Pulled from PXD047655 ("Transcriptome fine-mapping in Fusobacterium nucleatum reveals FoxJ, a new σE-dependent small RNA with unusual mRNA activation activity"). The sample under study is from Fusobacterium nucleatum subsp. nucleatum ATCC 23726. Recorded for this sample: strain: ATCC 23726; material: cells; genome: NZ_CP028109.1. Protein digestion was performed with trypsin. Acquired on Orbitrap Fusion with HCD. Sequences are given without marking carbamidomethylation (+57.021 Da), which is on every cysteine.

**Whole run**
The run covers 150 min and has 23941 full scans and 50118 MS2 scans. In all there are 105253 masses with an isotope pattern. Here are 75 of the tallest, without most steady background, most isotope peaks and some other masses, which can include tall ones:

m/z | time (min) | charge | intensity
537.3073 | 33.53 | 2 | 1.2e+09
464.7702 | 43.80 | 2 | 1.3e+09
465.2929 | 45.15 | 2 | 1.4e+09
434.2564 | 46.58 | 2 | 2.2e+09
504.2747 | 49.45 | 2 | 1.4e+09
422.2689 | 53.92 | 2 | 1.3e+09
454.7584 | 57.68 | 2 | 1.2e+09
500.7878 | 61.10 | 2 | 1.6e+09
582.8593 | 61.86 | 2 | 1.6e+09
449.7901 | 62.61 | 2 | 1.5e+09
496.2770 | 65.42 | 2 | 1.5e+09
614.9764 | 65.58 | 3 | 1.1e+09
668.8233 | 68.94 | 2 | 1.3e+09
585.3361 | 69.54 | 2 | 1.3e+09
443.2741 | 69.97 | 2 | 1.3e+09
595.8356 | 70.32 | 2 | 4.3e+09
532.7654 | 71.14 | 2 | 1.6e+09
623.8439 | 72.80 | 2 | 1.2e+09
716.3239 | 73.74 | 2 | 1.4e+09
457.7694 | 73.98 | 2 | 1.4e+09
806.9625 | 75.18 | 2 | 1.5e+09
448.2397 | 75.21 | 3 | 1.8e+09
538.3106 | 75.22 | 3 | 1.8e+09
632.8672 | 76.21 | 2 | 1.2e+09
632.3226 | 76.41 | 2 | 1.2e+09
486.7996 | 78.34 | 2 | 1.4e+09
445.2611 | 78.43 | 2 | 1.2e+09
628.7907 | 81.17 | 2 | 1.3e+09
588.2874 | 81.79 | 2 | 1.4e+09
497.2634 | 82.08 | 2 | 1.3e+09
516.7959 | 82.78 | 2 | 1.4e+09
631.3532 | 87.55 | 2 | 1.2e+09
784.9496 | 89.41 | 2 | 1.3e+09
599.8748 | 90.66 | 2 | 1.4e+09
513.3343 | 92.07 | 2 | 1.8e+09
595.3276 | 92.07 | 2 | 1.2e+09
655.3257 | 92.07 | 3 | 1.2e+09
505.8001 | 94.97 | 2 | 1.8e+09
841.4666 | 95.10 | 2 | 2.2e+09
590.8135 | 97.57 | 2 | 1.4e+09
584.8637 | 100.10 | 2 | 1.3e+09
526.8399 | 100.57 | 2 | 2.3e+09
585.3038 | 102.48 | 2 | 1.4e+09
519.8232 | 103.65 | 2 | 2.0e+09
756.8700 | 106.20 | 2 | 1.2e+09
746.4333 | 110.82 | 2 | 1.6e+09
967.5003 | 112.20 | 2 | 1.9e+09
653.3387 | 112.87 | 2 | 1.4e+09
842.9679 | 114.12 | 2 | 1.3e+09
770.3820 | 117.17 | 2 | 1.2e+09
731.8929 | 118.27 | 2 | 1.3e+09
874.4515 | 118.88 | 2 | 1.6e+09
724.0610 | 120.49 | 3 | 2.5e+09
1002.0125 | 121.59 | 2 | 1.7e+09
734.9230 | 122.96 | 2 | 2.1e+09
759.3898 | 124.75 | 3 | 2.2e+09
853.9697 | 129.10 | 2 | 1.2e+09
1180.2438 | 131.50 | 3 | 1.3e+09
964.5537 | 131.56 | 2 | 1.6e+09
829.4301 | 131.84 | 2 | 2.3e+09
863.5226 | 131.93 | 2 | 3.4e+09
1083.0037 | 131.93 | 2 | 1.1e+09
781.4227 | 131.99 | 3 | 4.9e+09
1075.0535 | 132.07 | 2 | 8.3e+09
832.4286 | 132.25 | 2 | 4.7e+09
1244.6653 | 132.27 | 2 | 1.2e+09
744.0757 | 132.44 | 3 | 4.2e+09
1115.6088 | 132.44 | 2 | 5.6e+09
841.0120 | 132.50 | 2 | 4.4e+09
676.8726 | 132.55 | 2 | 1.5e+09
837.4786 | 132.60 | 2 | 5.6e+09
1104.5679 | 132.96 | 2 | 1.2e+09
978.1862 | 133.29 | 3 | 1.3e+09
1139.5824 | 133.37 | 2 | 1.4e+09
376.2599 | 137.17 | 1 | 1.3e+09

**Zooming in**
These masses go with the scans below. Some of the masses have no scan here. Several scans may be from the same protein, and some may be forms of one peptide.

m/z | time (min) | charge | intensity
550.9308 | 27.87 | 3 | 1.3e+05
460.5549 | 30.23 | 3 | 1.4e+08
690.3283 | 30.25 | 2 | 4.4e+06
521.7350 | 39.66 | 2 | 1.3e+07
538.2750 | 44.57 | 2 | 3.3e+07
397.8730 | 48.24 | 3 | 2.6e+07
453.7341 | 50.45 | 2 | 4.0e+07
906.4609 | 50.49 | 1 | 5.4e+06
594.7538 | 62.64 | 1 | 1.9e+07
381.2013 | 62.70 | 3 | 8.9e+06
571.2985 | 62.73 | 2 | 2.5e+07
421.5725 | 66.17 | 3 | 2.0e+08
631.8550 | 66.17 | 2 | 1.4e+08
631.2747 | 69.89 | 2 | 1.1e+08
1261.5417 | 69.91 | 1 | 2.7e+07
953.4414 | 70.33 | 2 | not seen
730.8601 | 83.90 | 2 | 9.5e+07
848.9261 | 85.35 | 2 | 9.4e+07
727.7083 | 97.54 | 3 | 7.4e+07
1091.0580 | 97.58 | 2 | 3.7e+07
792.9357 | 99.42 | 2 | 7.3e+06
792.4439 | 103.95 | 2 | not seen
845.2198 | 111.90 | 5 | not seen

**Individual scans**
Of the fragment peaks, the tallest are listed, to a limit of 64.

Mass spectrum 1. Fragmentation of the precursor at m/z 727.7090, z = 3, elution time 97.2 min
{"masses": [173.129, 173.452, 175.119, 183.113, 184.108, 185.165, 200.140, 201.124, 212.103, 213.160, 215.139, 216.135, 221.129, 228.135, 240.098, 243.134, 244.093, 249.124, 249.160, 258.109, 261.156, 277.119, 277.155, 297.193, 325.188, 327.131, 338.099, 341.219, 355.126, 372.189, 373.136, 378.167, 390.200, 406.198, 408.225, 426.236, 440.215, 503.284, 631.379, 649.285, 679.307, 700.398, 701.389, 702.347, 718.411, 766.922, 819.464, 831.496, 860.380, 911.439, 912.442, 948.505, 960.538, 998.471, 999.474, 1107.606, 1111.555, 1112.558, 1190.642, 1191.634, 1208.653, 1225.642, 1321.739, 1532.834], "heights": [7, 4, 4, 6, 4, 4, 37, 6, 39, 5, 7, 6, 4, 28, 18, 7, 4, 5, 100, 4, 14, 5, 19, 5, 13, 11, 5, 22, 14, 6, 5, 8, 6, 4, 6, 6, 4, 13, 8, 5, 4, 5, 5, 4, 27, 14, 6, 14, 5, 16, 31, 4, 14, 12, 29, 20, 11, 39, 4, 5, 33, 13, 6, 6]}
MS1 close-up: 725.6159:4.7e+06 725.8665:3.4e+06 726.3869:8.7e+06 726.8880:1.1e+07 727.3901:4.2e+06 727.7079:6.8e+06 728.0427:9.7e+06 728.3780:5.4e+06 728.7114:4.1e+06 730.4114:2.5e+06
Leading candidate: YIEQDPNITFEISKLENK [0.99]
Marked peaks: 173.129 internal-IS-CO, 183.113 internal-IS-H2O, 184.108 internal-PN-CO, 201.124 internal-IS, 212.103 internal-PN, 215.139 internal-IT, 216.135 internal-SK, 221.129 internal-TF-CO, 240.098 internal-EQ-H2O, 243.134 internal-IE, 244.093 internal-QD, 249.124 internal-TF, 249.160 a2, 258.109 internal-EQ, 261.156 y2, 277.119 internal-FE, 277.155 b2, 325.188 internal-PNI, 327.131 internal-DPN, 355.126 internal-EQD-H2O, 372.189 y3-H2O, 373.136 internal-EQD, 378.167 internal-TFE, 390.200 y3, 406.198 b3, 426.236 internal-PNIT, 440.215 internal-DPNI, 503.284 y4, 631.379 y5, 649.285 b5, 700.398 y6-H2O, 701.389 y6-NH3, 702.347 internal-PNITFE, 718.411 y6, 766.922 y13²⁺, 831.496 y7, 860.380 b7, 960.538 y8, 1107.606 y9, 1190.642 y10-H2O, 1191.634 y10-NH3, 1208.653 y10, 1321.739 y11, 1532.834 y13
Another precursor seems to contribute: NLILSPYFSAGNR, 2+, precursor 726.39. Ions: 175.119 y1, 228.135 b2, 341.219 b3, 911.439 y8, 998.471 y9, 1111.555 y10

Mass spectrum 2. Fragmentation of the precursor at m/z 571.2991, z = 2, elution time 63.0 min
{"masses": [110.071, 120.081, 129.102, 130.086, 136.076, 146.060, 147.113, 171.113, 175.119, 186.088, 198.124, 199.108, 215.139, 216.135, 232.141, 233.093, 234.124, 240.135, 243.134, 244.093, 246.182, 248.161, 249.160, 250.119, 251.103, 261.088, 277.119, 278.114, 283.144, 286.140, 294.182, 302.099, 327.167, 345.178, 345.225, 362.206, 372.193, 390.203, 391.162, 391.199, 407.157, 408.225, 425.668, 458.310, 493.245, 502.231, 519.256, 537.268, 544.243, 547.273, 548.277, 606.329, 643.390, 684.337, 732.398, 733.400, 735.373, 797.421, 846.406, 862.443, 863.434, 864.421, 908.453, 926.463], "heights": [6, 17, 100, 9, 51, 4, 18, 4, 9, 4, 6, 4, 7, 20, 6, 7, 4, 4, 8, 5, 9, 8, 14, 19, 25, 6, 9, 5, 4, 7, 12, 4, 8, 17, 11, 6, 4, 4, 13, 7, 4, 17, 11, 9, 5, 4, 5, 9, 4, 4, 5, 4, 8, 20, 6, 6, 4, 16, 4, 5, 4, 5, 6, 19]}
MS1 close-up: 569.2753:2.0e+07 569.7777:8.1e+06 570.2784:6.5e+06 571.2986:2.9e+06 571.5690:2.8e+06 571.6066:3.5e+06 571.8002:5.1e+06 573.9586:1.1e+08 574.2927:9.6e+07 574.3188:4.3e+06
Leading candidate: SKEIFENFK [0.99]
Marked peaks: 120.081 Imm-F, 129.102 y1-H2O, 130.086 y1-NH3, 147.113 y1, 198.124 b2-H2O, 199.108 b2-NH3, 216.135 b2, 294.182 y2, 327.167 b3-H2O, 345.178 b3, 372.193 internal-EIF-H2O, 390.203 internal-EIF, 391.162 internal-FEN, 391.199 y3-NH3, 408.225 y3, 519.256 y4-H2O, 537.268 y4, 684.337 y5, 797.421 y6, 908.453 y7-H2O, 926.463 y7

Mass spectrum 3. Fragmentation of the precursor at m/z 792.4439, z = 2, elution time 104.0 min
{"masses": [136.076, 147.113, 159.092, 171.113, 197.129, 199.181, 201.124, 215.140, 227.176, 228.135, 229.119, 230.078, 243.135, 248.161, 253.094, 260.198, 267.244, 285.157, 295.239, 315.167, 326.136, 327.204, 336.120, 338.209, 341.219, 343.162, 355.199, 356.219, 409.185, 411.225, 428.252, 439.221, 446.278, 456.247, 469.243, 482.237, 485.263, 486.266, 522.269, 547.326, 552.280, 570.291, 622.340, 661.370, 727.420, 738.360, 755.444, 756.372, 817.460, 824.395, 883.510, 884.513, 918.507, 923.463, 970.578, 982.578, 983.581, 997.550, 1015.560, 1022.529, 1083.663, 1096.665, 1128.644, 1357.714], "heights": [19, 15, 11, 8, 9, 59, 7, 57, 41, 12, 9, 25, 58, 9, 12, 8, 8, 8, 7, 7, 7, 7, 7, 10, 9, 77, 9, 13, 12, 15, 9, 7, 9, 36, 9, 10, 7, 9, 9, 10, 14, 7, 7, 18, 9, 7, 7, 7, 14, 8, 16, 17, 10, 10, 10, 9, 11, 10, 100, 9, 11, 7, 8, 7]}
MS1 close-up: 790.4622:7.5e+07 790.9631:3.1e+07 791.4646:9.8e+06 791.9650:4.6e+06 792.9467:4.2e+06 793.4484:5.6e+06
Leading candidate: ILNDLPTGVNTWLK [0.50]; LLNDLPTGVNTWLK [0.50]
The I/L forms fit the peaks equally well.
Marked peaks (first sequence): 147.113 y1, 159.092 Imm-W, 199.181 a2, 227.176 b2, 260.198 y2, 315.167 internal-VNT, 341.219 b3, 343.162 internal-LND, 355.199 internal-PTGV, 428.252 a4, 439.221 b4-NH3, 446.278 y3, 456.247 b4, 469.243 internal-PTGVN, 547.326 y4, 570.291 internal-PTGVNT, 622.340 y11²⁺, 661.370 y5, 817.460 y7, 918.507 y8, 997.550 y9-H2O, 1015.560 y9, 1128.644 y10, 1357.714 y12

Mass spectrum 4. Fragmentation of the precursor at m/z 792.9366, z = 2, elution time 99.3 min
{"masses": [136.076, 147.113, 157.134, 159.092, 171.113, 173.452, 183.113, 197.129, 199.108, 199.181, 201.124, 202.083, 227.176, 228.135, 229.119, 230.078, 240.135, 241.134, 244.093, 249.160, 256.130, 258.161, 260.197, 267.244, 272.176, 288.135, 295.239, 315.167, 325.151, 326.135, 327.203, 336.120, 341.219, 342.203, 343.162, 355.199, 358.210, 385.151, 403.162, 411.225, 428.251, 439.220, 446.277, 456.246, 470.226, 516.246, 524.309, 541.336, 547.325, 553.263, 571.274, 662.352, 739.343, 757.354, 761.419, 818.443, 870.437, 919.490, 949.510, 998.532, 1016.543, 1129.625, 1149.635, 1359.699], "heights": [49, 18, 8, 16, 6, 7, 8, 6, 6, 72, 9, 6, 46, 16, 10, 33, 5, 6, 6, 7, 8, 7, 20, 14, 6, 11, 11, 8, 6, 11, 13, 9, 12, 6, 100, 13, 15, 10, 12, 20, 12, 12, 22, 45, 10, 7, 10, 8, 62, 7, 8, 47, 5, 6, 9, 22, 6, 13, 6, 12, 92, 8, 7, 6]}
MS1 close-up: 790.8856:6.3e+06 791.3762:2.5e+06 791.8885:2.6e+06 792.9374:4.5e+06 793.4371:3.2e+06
Leading candidate: ILNDLPTGVN[Deamidated]TWLK [0.90]; LLNDLPTGVN[Deamidated]TWLK [0.10]
The I/L forms fit the peaks equally well.
Marked peaks (first sequence): 147.113 y1, 159.092 Imm-W, 171.113 internal-PT-CO, 199.108 internal-PT, 199.181 a2, 201.124 internal-DL-CO, 202.083 internal-ND-CO, 227.176 b2, 228.135 internal-LN, 229.119 internal-DL, 230.078 internal-ND, 256.130 internal-PTG, 260.197 y2, 288.135 internal-TW, 341.219 b3, 343.162 internal-LND, 355.199 internal-PTGV, 385.151 internal-N[Deamidated]TW-H2O, 403.162 internal-N[Deamidated]TW, 428.251 a4, 439.220 b4-NH3, 446.277 y3, 456.246 b4, 470.226 internal-PTGVN[Deamidated], 516.246 internal-N[Deamidated]TWL, 547.325 y4, 571.274 internal-PTGVN[Deamidated]T, 662.352 y5, 761.419 y6, 818.443 y7, 919.490 y8, 998.532 y9-H2O, 1016.543 y9, 1129.625 y10

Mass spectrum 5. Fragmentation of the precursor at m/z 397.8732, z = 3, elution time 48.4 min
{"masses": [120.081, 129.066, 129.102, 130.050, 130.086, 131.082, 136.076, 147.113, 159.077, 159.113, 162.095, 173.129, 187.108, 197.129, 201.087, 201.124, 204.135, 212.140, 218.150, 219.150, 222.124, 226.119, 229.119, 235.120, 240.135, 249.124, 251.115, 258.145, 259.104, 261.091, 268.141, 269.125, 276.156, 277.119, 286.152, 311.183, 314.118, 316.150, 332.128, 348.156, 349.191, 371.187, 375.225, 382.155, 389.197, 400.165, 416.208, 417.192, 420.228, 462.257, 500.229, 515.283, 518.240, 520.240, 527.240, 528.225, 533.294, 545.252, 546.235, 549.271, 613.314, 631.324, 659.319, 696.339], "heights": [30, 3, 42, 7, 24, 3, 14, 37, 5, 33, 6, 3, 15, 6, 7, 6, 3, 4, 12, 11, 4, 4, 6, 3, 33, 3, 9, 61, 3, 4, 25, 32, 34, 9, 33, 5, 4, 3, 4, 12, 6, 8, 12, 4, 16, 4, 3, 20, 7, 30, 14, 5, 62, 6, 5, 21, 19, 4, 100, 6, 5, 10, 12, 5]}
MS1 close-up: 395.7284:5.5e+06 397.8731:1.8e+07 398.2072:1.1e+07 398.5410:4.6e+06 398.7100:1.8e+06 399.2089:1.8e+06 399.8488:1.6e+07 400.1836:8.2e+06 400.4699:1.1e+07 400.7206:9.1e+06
Leading candidate: ERMEIASVEK [0.99]
Marked peaks: 129.102 y1-H2O, 130.086 y1-NH3, 131.082 internal-AS-CO, 147.113 y1, 159.077 internal-AS, 159.113 internal-SV-CO, 187.108 internal-SV, 201.124 internal-VE-CO, 229.119 internal-VE, 258.145 y2-H2O, 261.091 internal-ME, 268.141 b2-H2O, 269.125 b2-NH3, 276.156 y2, 286.152 b2, 316.150 internal-SVE, 375.225 y3, 389.197 a3, 400.165 b3-NH3, 417.192 b3, 462.257 y4, 515.283 y5-H2O, 518.240 a4, 528.225 b4-H2O, 533.294 y5, 546.235 b4, 631.324 a5, 659.319 b5

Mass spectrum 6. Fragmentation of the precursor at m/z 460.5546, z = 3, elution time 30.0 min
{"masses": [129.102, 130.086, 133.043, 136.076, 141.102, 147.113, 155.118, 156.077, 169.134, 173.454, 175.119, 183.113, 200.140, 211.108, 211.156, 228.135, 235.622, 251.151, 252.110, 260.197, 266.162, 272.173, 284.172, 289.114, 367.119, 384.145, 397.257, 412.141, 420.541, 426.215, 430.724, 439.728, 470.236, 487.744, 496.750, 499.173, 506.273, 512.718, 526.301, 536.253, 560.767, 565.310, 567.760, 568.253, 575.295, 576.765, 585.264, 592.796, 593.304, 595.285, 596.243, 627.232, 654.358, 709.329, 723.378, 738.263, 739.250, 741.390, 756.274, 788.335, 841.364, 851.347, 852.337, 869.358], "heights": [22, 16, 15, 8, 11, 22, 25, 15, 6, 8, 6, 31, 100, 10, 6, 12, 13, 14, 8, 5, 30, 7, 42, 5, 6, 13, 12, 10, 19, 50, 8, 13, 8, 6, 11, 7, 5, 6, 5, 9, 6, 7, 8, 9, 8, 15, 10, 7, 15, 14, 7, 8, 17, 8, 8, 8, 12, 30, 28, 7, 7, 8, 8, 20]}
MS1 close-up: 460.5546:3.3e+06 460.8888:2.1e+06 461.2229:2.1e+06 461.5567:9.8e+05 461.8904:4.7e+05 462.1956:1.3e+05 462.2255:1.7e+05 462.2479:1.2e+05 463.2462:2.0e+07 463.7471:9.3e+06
Leading candidate: NLCGGHSGAEIHK [0.99]
Marked peaks: 129.102 y1-H2O, 130.086 y1-NH3, 133.043 Imm-C(cam), 147.113 y1, 200.140 a2, 211.108 b2-NH3, 228.135 b2, 252.110 internal-GGH, 266.162 y2-H2O, 284.172 y2, 397.257 y3, 412.141 internal-CGGH, 430.724 y8-H2O²⁺, 439.728 y8²⁺, 487.744 y10-H2O²⁺, 496.750 y10²⁺, 526.301 y4, 567.760 y11-H2O²⁺, 568.253 y11-NH3²⁺, 576.765 y11²⁺, 654.358 y6, 723.378 y7-H2O, 741.390 y7

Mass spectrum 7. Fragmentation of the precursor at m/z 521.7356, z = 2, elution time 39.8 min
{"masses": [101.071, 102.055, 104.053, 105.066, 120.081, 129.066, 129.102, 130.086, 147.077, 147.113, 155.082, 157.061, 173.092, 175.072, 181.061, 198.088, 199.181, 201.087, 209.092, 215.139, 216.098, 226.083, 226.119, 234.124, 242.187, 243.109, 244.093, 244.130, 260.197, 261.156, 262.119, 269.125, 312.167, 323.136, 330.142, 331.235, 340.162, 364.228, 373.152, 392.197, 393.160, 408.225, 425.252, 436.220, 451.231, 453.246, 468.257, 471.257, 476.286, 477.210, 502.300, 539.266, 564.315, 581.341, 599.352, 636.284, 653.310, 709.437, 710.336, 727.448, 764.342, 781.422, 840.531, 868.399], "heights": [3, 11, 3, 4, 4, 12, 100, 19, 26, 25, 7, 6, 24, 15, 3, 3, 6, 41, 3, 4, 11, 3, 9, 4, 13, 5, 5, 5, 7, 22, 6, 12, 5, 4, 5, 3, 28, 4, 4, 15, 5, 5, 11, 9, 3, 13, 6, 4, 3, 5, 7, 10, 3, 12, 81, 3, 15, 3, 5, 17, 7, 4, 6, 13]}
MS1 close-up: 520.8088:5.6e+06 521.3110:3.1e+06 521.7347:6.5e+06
Leading candidate: SSSQNFMNK [0.99]
Marked peaks: 101.071 Imm-Q, 104.053 Imm-M, 120.081 Imm-F, 129.102 y1-H2O, 130.086 y1-NH3, 147.077 a2, 147.113 y1, 157.061 b2-H2O, 175.072 b2, 244.093 b3-H2O, 244.130 y2-NH3, 261.156 y2, 330.142 internal-SQN, 392.197 y3, 393.160 internal-NFM, 477.210 internal-SQNF, 539.266 y4, 636.284 y5-NH3, 653.310 y5, 764.342 y6-NH3, 868.399 y7
Another precursor seems to contribute: AEIKPGNALK, 2+, precursor 520.81. Ions: 201.087 b2, 260.197 y2, 331.235 y3, 502.300 y5, 599.352 y6, 727.448 y7, 781.422 b8, 840.531 y8

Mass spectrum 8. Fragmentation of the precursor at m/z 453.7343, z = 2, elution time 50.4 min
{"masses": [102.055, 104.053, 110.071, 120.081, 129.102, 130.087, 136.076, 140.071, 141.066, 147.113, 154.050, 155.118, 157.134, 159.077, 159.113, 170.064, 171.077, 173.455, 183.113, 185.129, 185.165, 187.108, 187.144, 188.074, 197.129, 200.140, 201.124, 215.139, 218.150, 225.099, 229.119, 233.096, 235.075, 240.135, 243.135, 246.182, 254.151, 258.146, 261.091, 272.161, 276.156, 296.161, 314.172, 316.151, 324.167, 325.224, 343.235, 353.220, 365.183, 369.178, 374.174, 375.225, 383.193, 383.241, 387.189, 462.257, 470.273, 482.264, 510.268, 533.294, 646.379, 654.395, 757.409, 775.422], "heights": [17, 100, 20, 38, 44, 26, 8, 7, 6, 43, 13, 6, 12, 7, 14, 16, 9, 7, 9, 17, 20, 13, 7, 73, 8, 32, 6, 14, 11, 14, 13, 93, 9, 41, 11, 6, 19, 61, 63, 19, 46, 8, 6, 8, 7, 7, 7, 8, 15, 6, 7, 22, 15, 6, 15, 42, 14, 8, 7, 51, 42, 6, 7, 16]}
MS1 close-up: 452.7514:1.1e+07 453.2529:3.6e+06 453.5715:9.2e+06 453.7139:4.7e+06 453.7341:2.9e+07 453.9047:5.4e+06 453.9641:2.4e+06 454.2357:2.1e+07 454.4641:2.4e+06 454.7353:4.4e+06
Compared with scan 5, the neutral mass is about 285.14 Da lighter. Shared peaks include scan 5's y1, y2, y3, y4 and y5. Shifted by that mass: that scan's b4 to 261.091 (b2 here), b5 to 374.174 (b3 here).
Leading candidate: MEIASVEK [0.99]
Marked peaks: 102.055 Imm-E, 104.053 Imm-M, 129.102 y1-H2O, 130.087 y1-NH3, 141.066 internal-AS-H2O, 147.113 y1, 157.134 internal-IA-CO, 159.077 internal-AS, 159.113 internal-SV-CO, 185.129 internal-IA, 187.108 internal-SV, 201.124 internal-VE-CO, 215.139 internal-EI-CO, 229.119 internal-VE, 233.096 a2, 243.135 internal-EI, 254.151 internal-IAS-H2O, 258.146 y2-H2O, 261.091 b2, 272.161 internal-IAS, 276.156 y2, 296.161 internal-EIA-H2O, 314.172 internal-EIA, 316.151 internal-SVE, 374.174 b3, 375.225 y3, 387.189 internal-ASVE, 462.257 y4, 533.294 y5, 646.379 y6, 757.409 y7-H2O, 775.422 y7

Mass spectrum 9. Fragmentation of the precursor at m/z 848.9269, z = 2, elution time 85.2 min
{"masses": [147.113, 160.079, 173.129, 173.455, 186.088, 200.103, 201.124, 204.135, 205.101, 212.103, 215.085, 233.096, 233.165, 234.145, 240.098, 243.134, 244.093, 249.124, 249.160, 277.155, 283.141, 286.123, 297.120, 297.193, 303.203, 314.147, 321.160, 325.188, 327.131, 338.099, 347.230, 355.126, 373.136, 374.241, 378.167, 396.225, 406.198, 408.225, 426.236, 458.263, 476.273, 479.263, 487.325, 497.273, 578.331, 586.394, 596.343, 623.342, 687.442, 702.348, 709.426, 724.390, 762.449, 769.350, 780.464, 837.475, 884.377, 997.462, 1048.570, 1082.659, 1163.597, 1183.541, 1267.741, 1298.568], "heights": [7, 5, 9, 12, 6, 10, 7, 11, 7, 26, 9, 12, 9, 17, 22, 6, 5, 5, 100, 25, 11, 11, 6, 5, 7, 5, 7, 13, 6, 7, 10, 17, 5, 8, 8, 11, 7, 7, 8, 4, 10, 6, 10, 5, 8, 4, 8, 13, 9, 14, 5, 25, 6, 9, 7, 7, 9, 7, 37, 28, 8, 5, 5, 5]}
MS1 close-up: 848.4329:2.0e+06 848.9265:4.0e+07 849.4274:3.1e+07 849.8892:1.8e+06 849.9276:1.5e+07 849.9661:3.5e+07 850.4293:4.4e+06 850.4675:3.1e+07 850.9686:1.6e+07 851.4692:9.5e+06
Relative to scan 1, the neutral mass is about 484.27 Da lighter. Shared peaks include that scan's b2 and b3. Moved by the same mass: scan 1's y5 to 147.113 (y1 here), y6 to 234.145 (y2 here), y7 to 347.230 (y3 here), y8 to 476.273 (y4 here), y9 to 623.342 (y5 here).
Leading candidate: YIEQDPNITFEISK [0.99]
Marked peaks: 147.113 y1, 234.145 y2, 249.160 a2, 277.155 b2, 325.188 internal-PNI, 327.131 internal-DPN, 347.230 y3, 355.126 internal-EQD-H2O, 373.136 internal-EQD, 378.167 internal-TFE, 406.198 b3, 426.236 internal-PNIT, 458.263 y4-H2O, 476.273 y4, 623.342 y5, 702.348 internal-PNITFE, 724.390 y6, 837.475 y7, 1048.570 y9, 1163.597 y10
Another precursor seems to contribute: TVAQDWLDSGASYER, 2+, precursor 849.40. Ions: 201.124 b2, 769.350 y7, 884.377 y8, 997.462 y9, 1183.541 y10, 1298.568 y11

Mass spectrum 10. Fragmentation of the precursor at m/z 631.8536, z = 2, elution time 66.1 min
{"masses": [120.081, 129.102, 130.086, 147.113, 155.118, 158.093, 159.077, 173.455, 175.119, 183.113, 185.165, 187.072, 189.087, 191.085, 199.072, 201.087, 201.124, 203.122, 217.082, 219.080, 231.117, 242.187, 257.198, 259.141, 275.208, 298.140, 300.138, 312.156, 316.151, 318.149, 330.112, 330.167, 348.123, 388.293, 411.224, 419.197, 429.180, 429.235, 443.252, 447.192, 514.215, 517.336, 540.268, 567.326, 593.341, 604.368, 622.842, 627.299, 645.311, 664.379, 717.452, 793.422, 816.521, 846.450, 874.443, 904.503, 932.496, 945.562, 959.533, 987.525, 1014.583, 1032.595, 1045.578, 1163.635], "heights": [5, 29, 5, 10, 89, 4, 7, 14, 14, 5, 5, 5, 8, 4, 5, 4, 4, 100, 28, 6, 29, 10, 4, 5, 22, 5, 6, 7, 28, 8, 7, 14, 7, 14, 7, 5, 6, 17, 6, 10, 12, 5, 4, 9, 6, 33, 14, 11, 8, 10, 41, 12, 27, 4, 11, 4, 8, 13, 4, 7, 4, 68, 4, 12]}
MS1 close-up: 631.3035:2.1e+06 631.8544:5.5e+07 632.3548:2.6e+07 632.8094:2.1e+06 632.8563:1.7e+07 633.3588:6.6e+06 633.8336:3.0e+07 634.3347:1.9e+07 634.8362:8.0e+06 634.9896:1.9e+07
Leading candidate: VMSEVISEIKK [0.99]
Marked peaks: 129.102 y1-H2O, 130.086 y1-NH3, 147.113 y1, 183.113 internal-IS-H2O, 189.087 internal-SE-CO, 191.085 internal-MS-CO, 199.072 internal-SE-H2O, 201.124 internal-IS, 203.122 a2, 217.082 internal-SE, 219.080 internal-MS, 231.117 b2, 242.187 internal-IK, 257.198 y2-H2O, 275.208 y2, 298.140 internal-SEV-H2O, 300.138 b3-H2O, 312.156 internal-ISE-H2O, 316.151 internal-SEV, 318.149 b3, 330.112 internal-MSE-H2O, 330.167 internal-ISE, 348.123 internal-MSE, 388.293 y3, 419.197 a4, 429.180 b4-H2O, 429.235 internal-SEVI, 443.252 internal-ISEI, 447.192 b4, 517.336 y4, 604.368 y5, 717.452 y6, 816.521 y7, 945.562 y8, 1014.583 y9-H2O, 1032.595 y9, 1163.635 y10

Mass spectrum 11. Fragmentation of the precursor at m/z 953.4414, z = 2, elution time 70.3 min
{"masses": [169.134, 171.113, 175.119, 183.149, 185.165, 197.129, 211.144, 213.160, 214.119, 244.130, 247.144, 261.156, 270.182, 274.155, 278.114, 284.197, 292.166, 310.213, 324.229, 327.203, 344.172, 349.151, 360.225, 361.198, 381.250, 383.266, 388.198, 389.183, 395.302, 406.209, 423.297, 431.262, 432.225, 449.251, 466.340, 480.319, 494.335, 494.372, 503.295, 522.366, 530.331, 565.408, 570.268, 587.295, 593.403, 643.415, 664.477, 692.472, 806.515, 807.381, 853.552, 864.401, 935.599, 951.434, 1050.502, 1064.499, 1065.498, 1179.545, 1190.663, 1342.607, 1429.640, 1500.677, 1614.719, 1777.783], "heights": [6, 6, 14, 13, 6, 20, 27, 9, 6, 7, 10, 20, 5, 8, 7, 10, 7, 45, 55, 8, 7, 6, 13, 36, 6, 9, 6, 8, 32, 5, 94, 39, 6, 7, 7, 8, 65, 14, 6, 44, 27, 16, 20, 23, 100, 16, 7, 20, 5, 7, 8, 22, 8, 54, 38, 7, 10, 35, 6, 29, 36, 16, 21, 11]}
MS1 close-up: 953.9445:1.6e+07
Leading candidate: KYNASYEVSGGYPEWR [0.99]
Marked peaks: 175.119 y1, 244.130 internal-VSG, 274.155 b2-H2O, 278.114 internal-GGY, 292.166 b2, 344.172 y2-NH3, 349.151 internal-YNA, 361.198 y2, 388.198 b3-H2O, 389.183 b3-NH3, 406.209 b3, 570.268 y4-NH3, 587.295 y4, 807.381 y6, 864.401 y7, 951.434 y8, 1050.502 y9, 1179.545 y10, 1342.607 y11, 1429.640 y12, 1500.677 y13, 1614.719 y14, 1777.783 y15

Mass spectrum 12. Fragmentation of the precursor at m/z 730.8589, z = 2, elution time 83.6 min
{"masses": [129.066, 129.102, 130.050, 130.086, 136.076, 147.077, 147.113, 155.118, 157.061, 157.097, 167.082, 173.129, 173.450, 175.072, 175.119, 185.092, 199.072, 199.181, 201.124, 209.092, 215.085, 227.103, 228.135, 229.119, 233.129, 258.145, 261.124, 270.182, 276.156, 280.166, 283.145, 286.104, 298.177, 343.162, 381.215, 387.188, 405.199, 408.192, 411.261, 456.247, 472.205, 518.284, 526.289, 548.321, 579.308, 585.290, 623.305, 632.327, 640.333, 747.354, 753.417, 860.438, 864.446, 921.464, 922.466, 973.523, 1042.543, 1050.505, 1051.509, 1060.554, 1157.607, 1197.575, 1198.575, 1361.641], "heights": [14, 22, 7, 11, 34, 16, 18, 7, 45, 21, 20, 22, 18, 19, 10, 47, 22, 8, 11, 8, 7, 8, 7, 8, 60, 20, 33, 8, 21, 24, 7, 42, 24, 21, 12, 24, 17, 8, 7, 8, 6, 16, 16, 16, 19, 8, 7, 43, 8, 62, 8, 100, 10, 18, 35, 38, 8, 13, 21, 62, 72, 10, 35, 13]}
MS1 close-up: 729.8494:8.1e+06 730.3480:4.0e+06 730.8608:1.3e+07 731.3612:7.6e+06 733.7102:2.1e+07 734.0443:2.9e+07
Leading candidate: SSEPSILDNLEEK [0.99]
Marked peaks: 129.102 y1-H2O, 130.086 y1-NH3, 147.077 a2, 147.113 y1, 157.061 b2-H2O, 157.097 internal-PS-CO, 167.082 internal-PS-H2O, 173.129 internal-SI-CO, 175.072 b2, 185.092 internal-PS, 201.124 internal-SI, 209.092 internal-EP-H2O, 227.103 internal-EP, 228.135 internal-NL, 229.119 internal-LD, 258.145 y2-H2O, 276.156 y2, 280.166 internal-PSI-H2O, 286.104 b3-H2O, 298.177 internal-PSI, 343.162 internal-LDN, 387.188 y3-H2O, 405.199 y3, 411.261 internal-PSIL, 456.247 internal-ILDN, 472.205 internal-DNLE, 518.284 y4, 526.289 internal-PSILD, 579.308 y10²⁺, 632.327 y5, 640.333 internal-PSILDN, 747.354 y6, 860.438 y7, 973.523 y8, 1042.543 y9-H2O, 1060.554 y9, 1157.607 y10

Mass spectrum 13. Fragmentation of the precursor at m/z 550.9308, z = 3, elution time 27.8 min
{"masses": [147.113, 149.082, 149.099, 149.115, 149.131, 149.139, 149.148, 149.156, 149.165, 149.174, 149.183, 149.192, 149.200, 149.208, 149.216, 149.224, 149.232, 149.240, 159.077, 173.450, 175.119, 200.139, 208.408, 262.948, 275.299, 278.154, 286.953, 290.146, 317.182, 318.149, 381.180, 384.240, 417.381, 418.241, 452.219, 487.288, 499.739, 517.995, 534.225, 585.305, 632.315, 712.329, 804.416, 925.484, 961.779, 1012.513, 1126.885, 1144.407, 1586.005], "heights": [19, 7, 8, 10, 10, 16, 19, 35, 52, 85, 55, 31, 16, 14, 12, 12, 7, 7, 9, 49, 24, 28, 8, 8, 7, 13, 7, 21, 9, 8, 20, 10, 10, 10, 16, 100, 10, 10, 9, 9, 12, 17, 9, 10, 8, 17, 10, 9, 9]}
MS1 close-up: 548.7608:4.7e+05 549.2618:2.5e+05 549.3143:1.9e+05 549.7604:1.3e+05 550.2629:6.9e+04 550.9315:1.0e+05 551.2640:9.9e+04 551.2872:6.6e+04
Compared with scan 6, the neutral mass is about 271.13 Da heavier. Shifted by that mass, divided by the ion's charge: that scan's y1 to 418.241 (y3 here), y6 to 925.484 (y8 here), y7 to 1012.513 (y9 here), y10²⁺ to 632.315 (y12²⁺ here), y11²⁺ to 712.329 (y13²⁺ here).
Leading candidate: NLCGGHSGAEIHKN[Deamidated]R [0.99]
Marked peaks: 175.119 y1, 200.139 a2, 278.154 y4²⁺, 290.146 y2, 418.241 y3, 632.315 y12²⁺, 712.329 y13²⁺, 925.484 y8, 1012.513 y9

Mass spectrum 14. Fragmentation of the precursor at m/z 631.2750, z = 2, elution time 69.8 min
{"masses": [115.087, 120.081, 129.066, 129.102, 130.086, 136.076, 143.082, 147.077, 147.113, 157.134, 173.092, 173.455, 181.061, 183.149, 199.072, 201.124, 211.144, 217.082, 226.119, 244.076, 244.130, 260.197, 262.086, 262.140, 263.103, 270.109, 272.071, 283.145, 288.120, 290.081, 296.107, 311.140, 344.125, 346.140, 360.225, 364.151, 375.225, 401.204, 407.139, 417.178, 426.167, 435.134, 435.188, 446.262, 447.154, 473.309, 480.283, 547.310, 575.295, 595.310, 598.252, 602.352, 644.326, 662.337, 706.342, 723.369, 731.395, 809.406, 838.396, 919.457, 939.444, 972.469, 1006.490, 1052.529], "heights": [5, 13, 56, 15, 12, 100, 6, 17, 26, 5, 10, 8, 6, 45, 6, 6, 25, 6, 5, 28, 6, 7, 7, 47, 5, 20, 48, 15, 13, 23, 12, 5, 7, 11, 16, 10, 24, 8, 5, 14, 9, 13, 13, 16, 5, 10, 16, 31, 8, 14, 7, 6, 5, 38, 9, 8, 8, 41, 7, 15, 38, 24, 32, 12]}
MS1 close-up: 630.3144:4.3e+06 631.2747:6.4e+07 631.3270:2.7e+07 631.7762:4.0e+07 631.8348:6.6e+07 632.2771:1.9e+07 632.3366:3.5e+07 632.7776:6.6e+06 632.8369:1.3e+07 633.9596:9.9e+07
Leading candidate: ECYFDTAIDK [0.99]
Marked peaks: 120.081 Imm-F, 129.102 y1-H2O, 130.086 y1-NH3, 136.076 Imm-Y, 147.113 y1, 173.092 internal-TA, 199.072 internal-DT-H2O, 217.082 internal-DT, 244.130 y2-H2O, 262.086 a2, 262.140 y2, 263.103 internal-FD, 270.109 internal-DTA-H2O, 272.071 b2-H2O, 283.145 internal-YF-CO, 288.120 internal-DTA, 290.081 b2, 311.140 internal-YF, 346.140 internal-FDT-H2O, 364.151 internal-FDT, 375.225 y3, 401.204 internal-DTAI, 426.167 internal-YFD, 435.134 b3-H2O, 435.188 internal-FDTA, 446.262 y4, 547.310 y5, 644.326 y6-H2O, 662.337 y6, 809.406 y7, 972.469 y8

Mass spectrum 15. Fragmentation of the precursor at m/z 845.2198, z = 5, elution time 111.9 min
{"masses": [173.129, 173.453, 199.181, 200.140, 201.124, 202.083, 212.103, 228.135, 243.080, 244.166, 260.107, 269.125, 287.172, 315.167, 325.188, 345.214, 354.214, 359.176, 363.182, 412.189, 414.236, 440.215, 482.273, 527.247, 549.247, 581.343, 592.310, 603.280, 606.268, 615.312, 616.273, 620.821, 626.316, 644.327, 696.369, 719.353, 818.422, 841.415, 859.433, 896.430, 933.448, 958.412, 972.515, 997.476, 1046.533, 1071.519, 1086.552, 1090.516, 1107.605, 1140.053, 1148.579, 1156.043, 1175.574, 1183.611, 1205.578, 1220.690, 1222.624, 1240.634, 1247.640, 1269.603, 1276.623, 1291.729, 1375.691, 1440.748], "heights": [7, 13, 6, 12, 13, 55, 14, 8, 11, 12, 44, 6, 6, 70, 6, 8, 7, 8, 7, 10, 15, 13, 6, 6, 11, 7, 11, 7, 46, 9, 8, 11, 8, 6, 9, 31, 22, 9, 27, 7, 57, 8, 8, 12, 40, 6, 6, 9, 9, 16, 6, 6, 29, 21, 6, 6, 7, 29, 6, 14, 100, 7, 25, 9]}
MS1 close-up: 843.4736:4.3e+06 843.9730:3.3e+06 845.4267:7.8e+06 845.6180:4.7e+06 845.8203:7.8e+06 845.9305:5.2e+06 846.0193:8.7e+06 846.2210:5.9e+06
Leading candidate: MQVTVIHAGLECGAISMHYPNLDMISIGPNIYDVHTPK [0.90]
Marked peaks: 243.080 b2-NH3, 244.166 y2, 260.107 b2, 269.125 internal-GPN, 325.188 internal-PNL, 345.214 y3, 359.176 b3, 440.215 internal-PNLD, 482.273 y4, 581.343 y5, 592.310 y10²⁺, 603.280 internal-PNIYD, 620.821 y11²⁺, 696.369 y6, 841.415 y7-H2O, 859.433 y7, 972.515 y8, 1086.552 y9, 1183.611 y10, 1222.624 y11-H2O, 1240.634 y11, 1269.603 b23²⁺, 1440.748 y13
Another precursor seems to contribute: SNLVTEIDVLGGEMGR, 2+, precursor 845.43. Ions: 202.083 b2, 315.167 b3, 363.182 y3, 414.236 b4, 549.247 y5, 606.268 y6, 644.327 b6, 719.353 y7, 818.422 y8, 933.448 y9, 1046.533 y10, 1175.574 y11, 1276.623 y12, 1375.691 y13

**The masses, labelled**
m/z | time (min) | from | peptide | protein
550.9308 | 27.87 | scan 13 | NLCGGHSGAEIHKN[Deamidated]R | pepD
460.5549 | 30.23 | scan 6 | NLCGGHSGAEIHK | pepD
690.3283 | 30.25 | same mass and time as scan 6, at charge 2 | NLCGGHSGAEIHK | pepD
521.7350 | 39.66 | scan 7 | SSSQNFMNK | pepD
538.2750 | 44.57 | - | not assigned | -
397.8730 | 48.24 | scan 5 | ERMEIASVEK | pepD
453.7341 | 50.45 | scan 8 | MEIASVEK | pepD
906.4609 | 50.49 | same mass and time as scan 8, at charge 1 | MEIASVEK | pepD
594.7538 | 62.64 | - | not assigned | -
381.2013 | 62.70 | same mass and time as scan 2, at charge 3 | SKEIFENFK | pepD
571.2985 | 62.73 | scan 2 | SKEIFENFK | pepD
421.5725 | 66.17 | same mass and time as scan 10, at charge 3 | VMSEVISEIKK | pepD
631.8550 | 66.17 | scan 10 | VMSEVISEIKK | pepD
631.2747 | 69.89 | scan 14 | ECYFDTAIDK | pepD
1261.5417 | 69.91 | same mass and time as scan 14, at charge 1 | ECYFDTAIDK | pepD
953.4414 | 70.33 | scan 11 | KYNASYEVSGGYPEWR | pepD
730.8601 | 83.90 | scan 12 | SSEPSILDNLEEK | pepD
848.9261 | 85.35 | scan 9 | YIEQDPNITFEISK | pepD
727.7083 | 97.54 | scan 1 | YIEQDPNITFEISKLENK | pepD
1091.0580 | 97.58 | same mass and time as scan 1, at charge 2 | YIEQDPNITFEISKLENK | pepD
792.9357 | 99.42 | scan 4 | ILNDLPTGVN[Deamidated]TWLK | pepD
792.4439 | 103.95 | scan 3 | ILNDLPTGVNTWLK (I or L uncertain) | pepD
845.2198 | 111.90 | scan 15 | MQVTVIHAGLECGAISMHYPNLDMISIGPNIYDVHTPK | pepD

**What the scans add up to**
- Scans 1, 2, 3, 4, 5, 6, 7, 8, 9, 10, 11, 12, 13, 14 and 15: 14 peptides of Cytosol non-specific dipeptidase (pepD, D5REV5). These scans cover residues 212-226, 232-242, 263-290, 293-310, 326-339, 369-381, 388-403 and 426-473 of its 486 residues.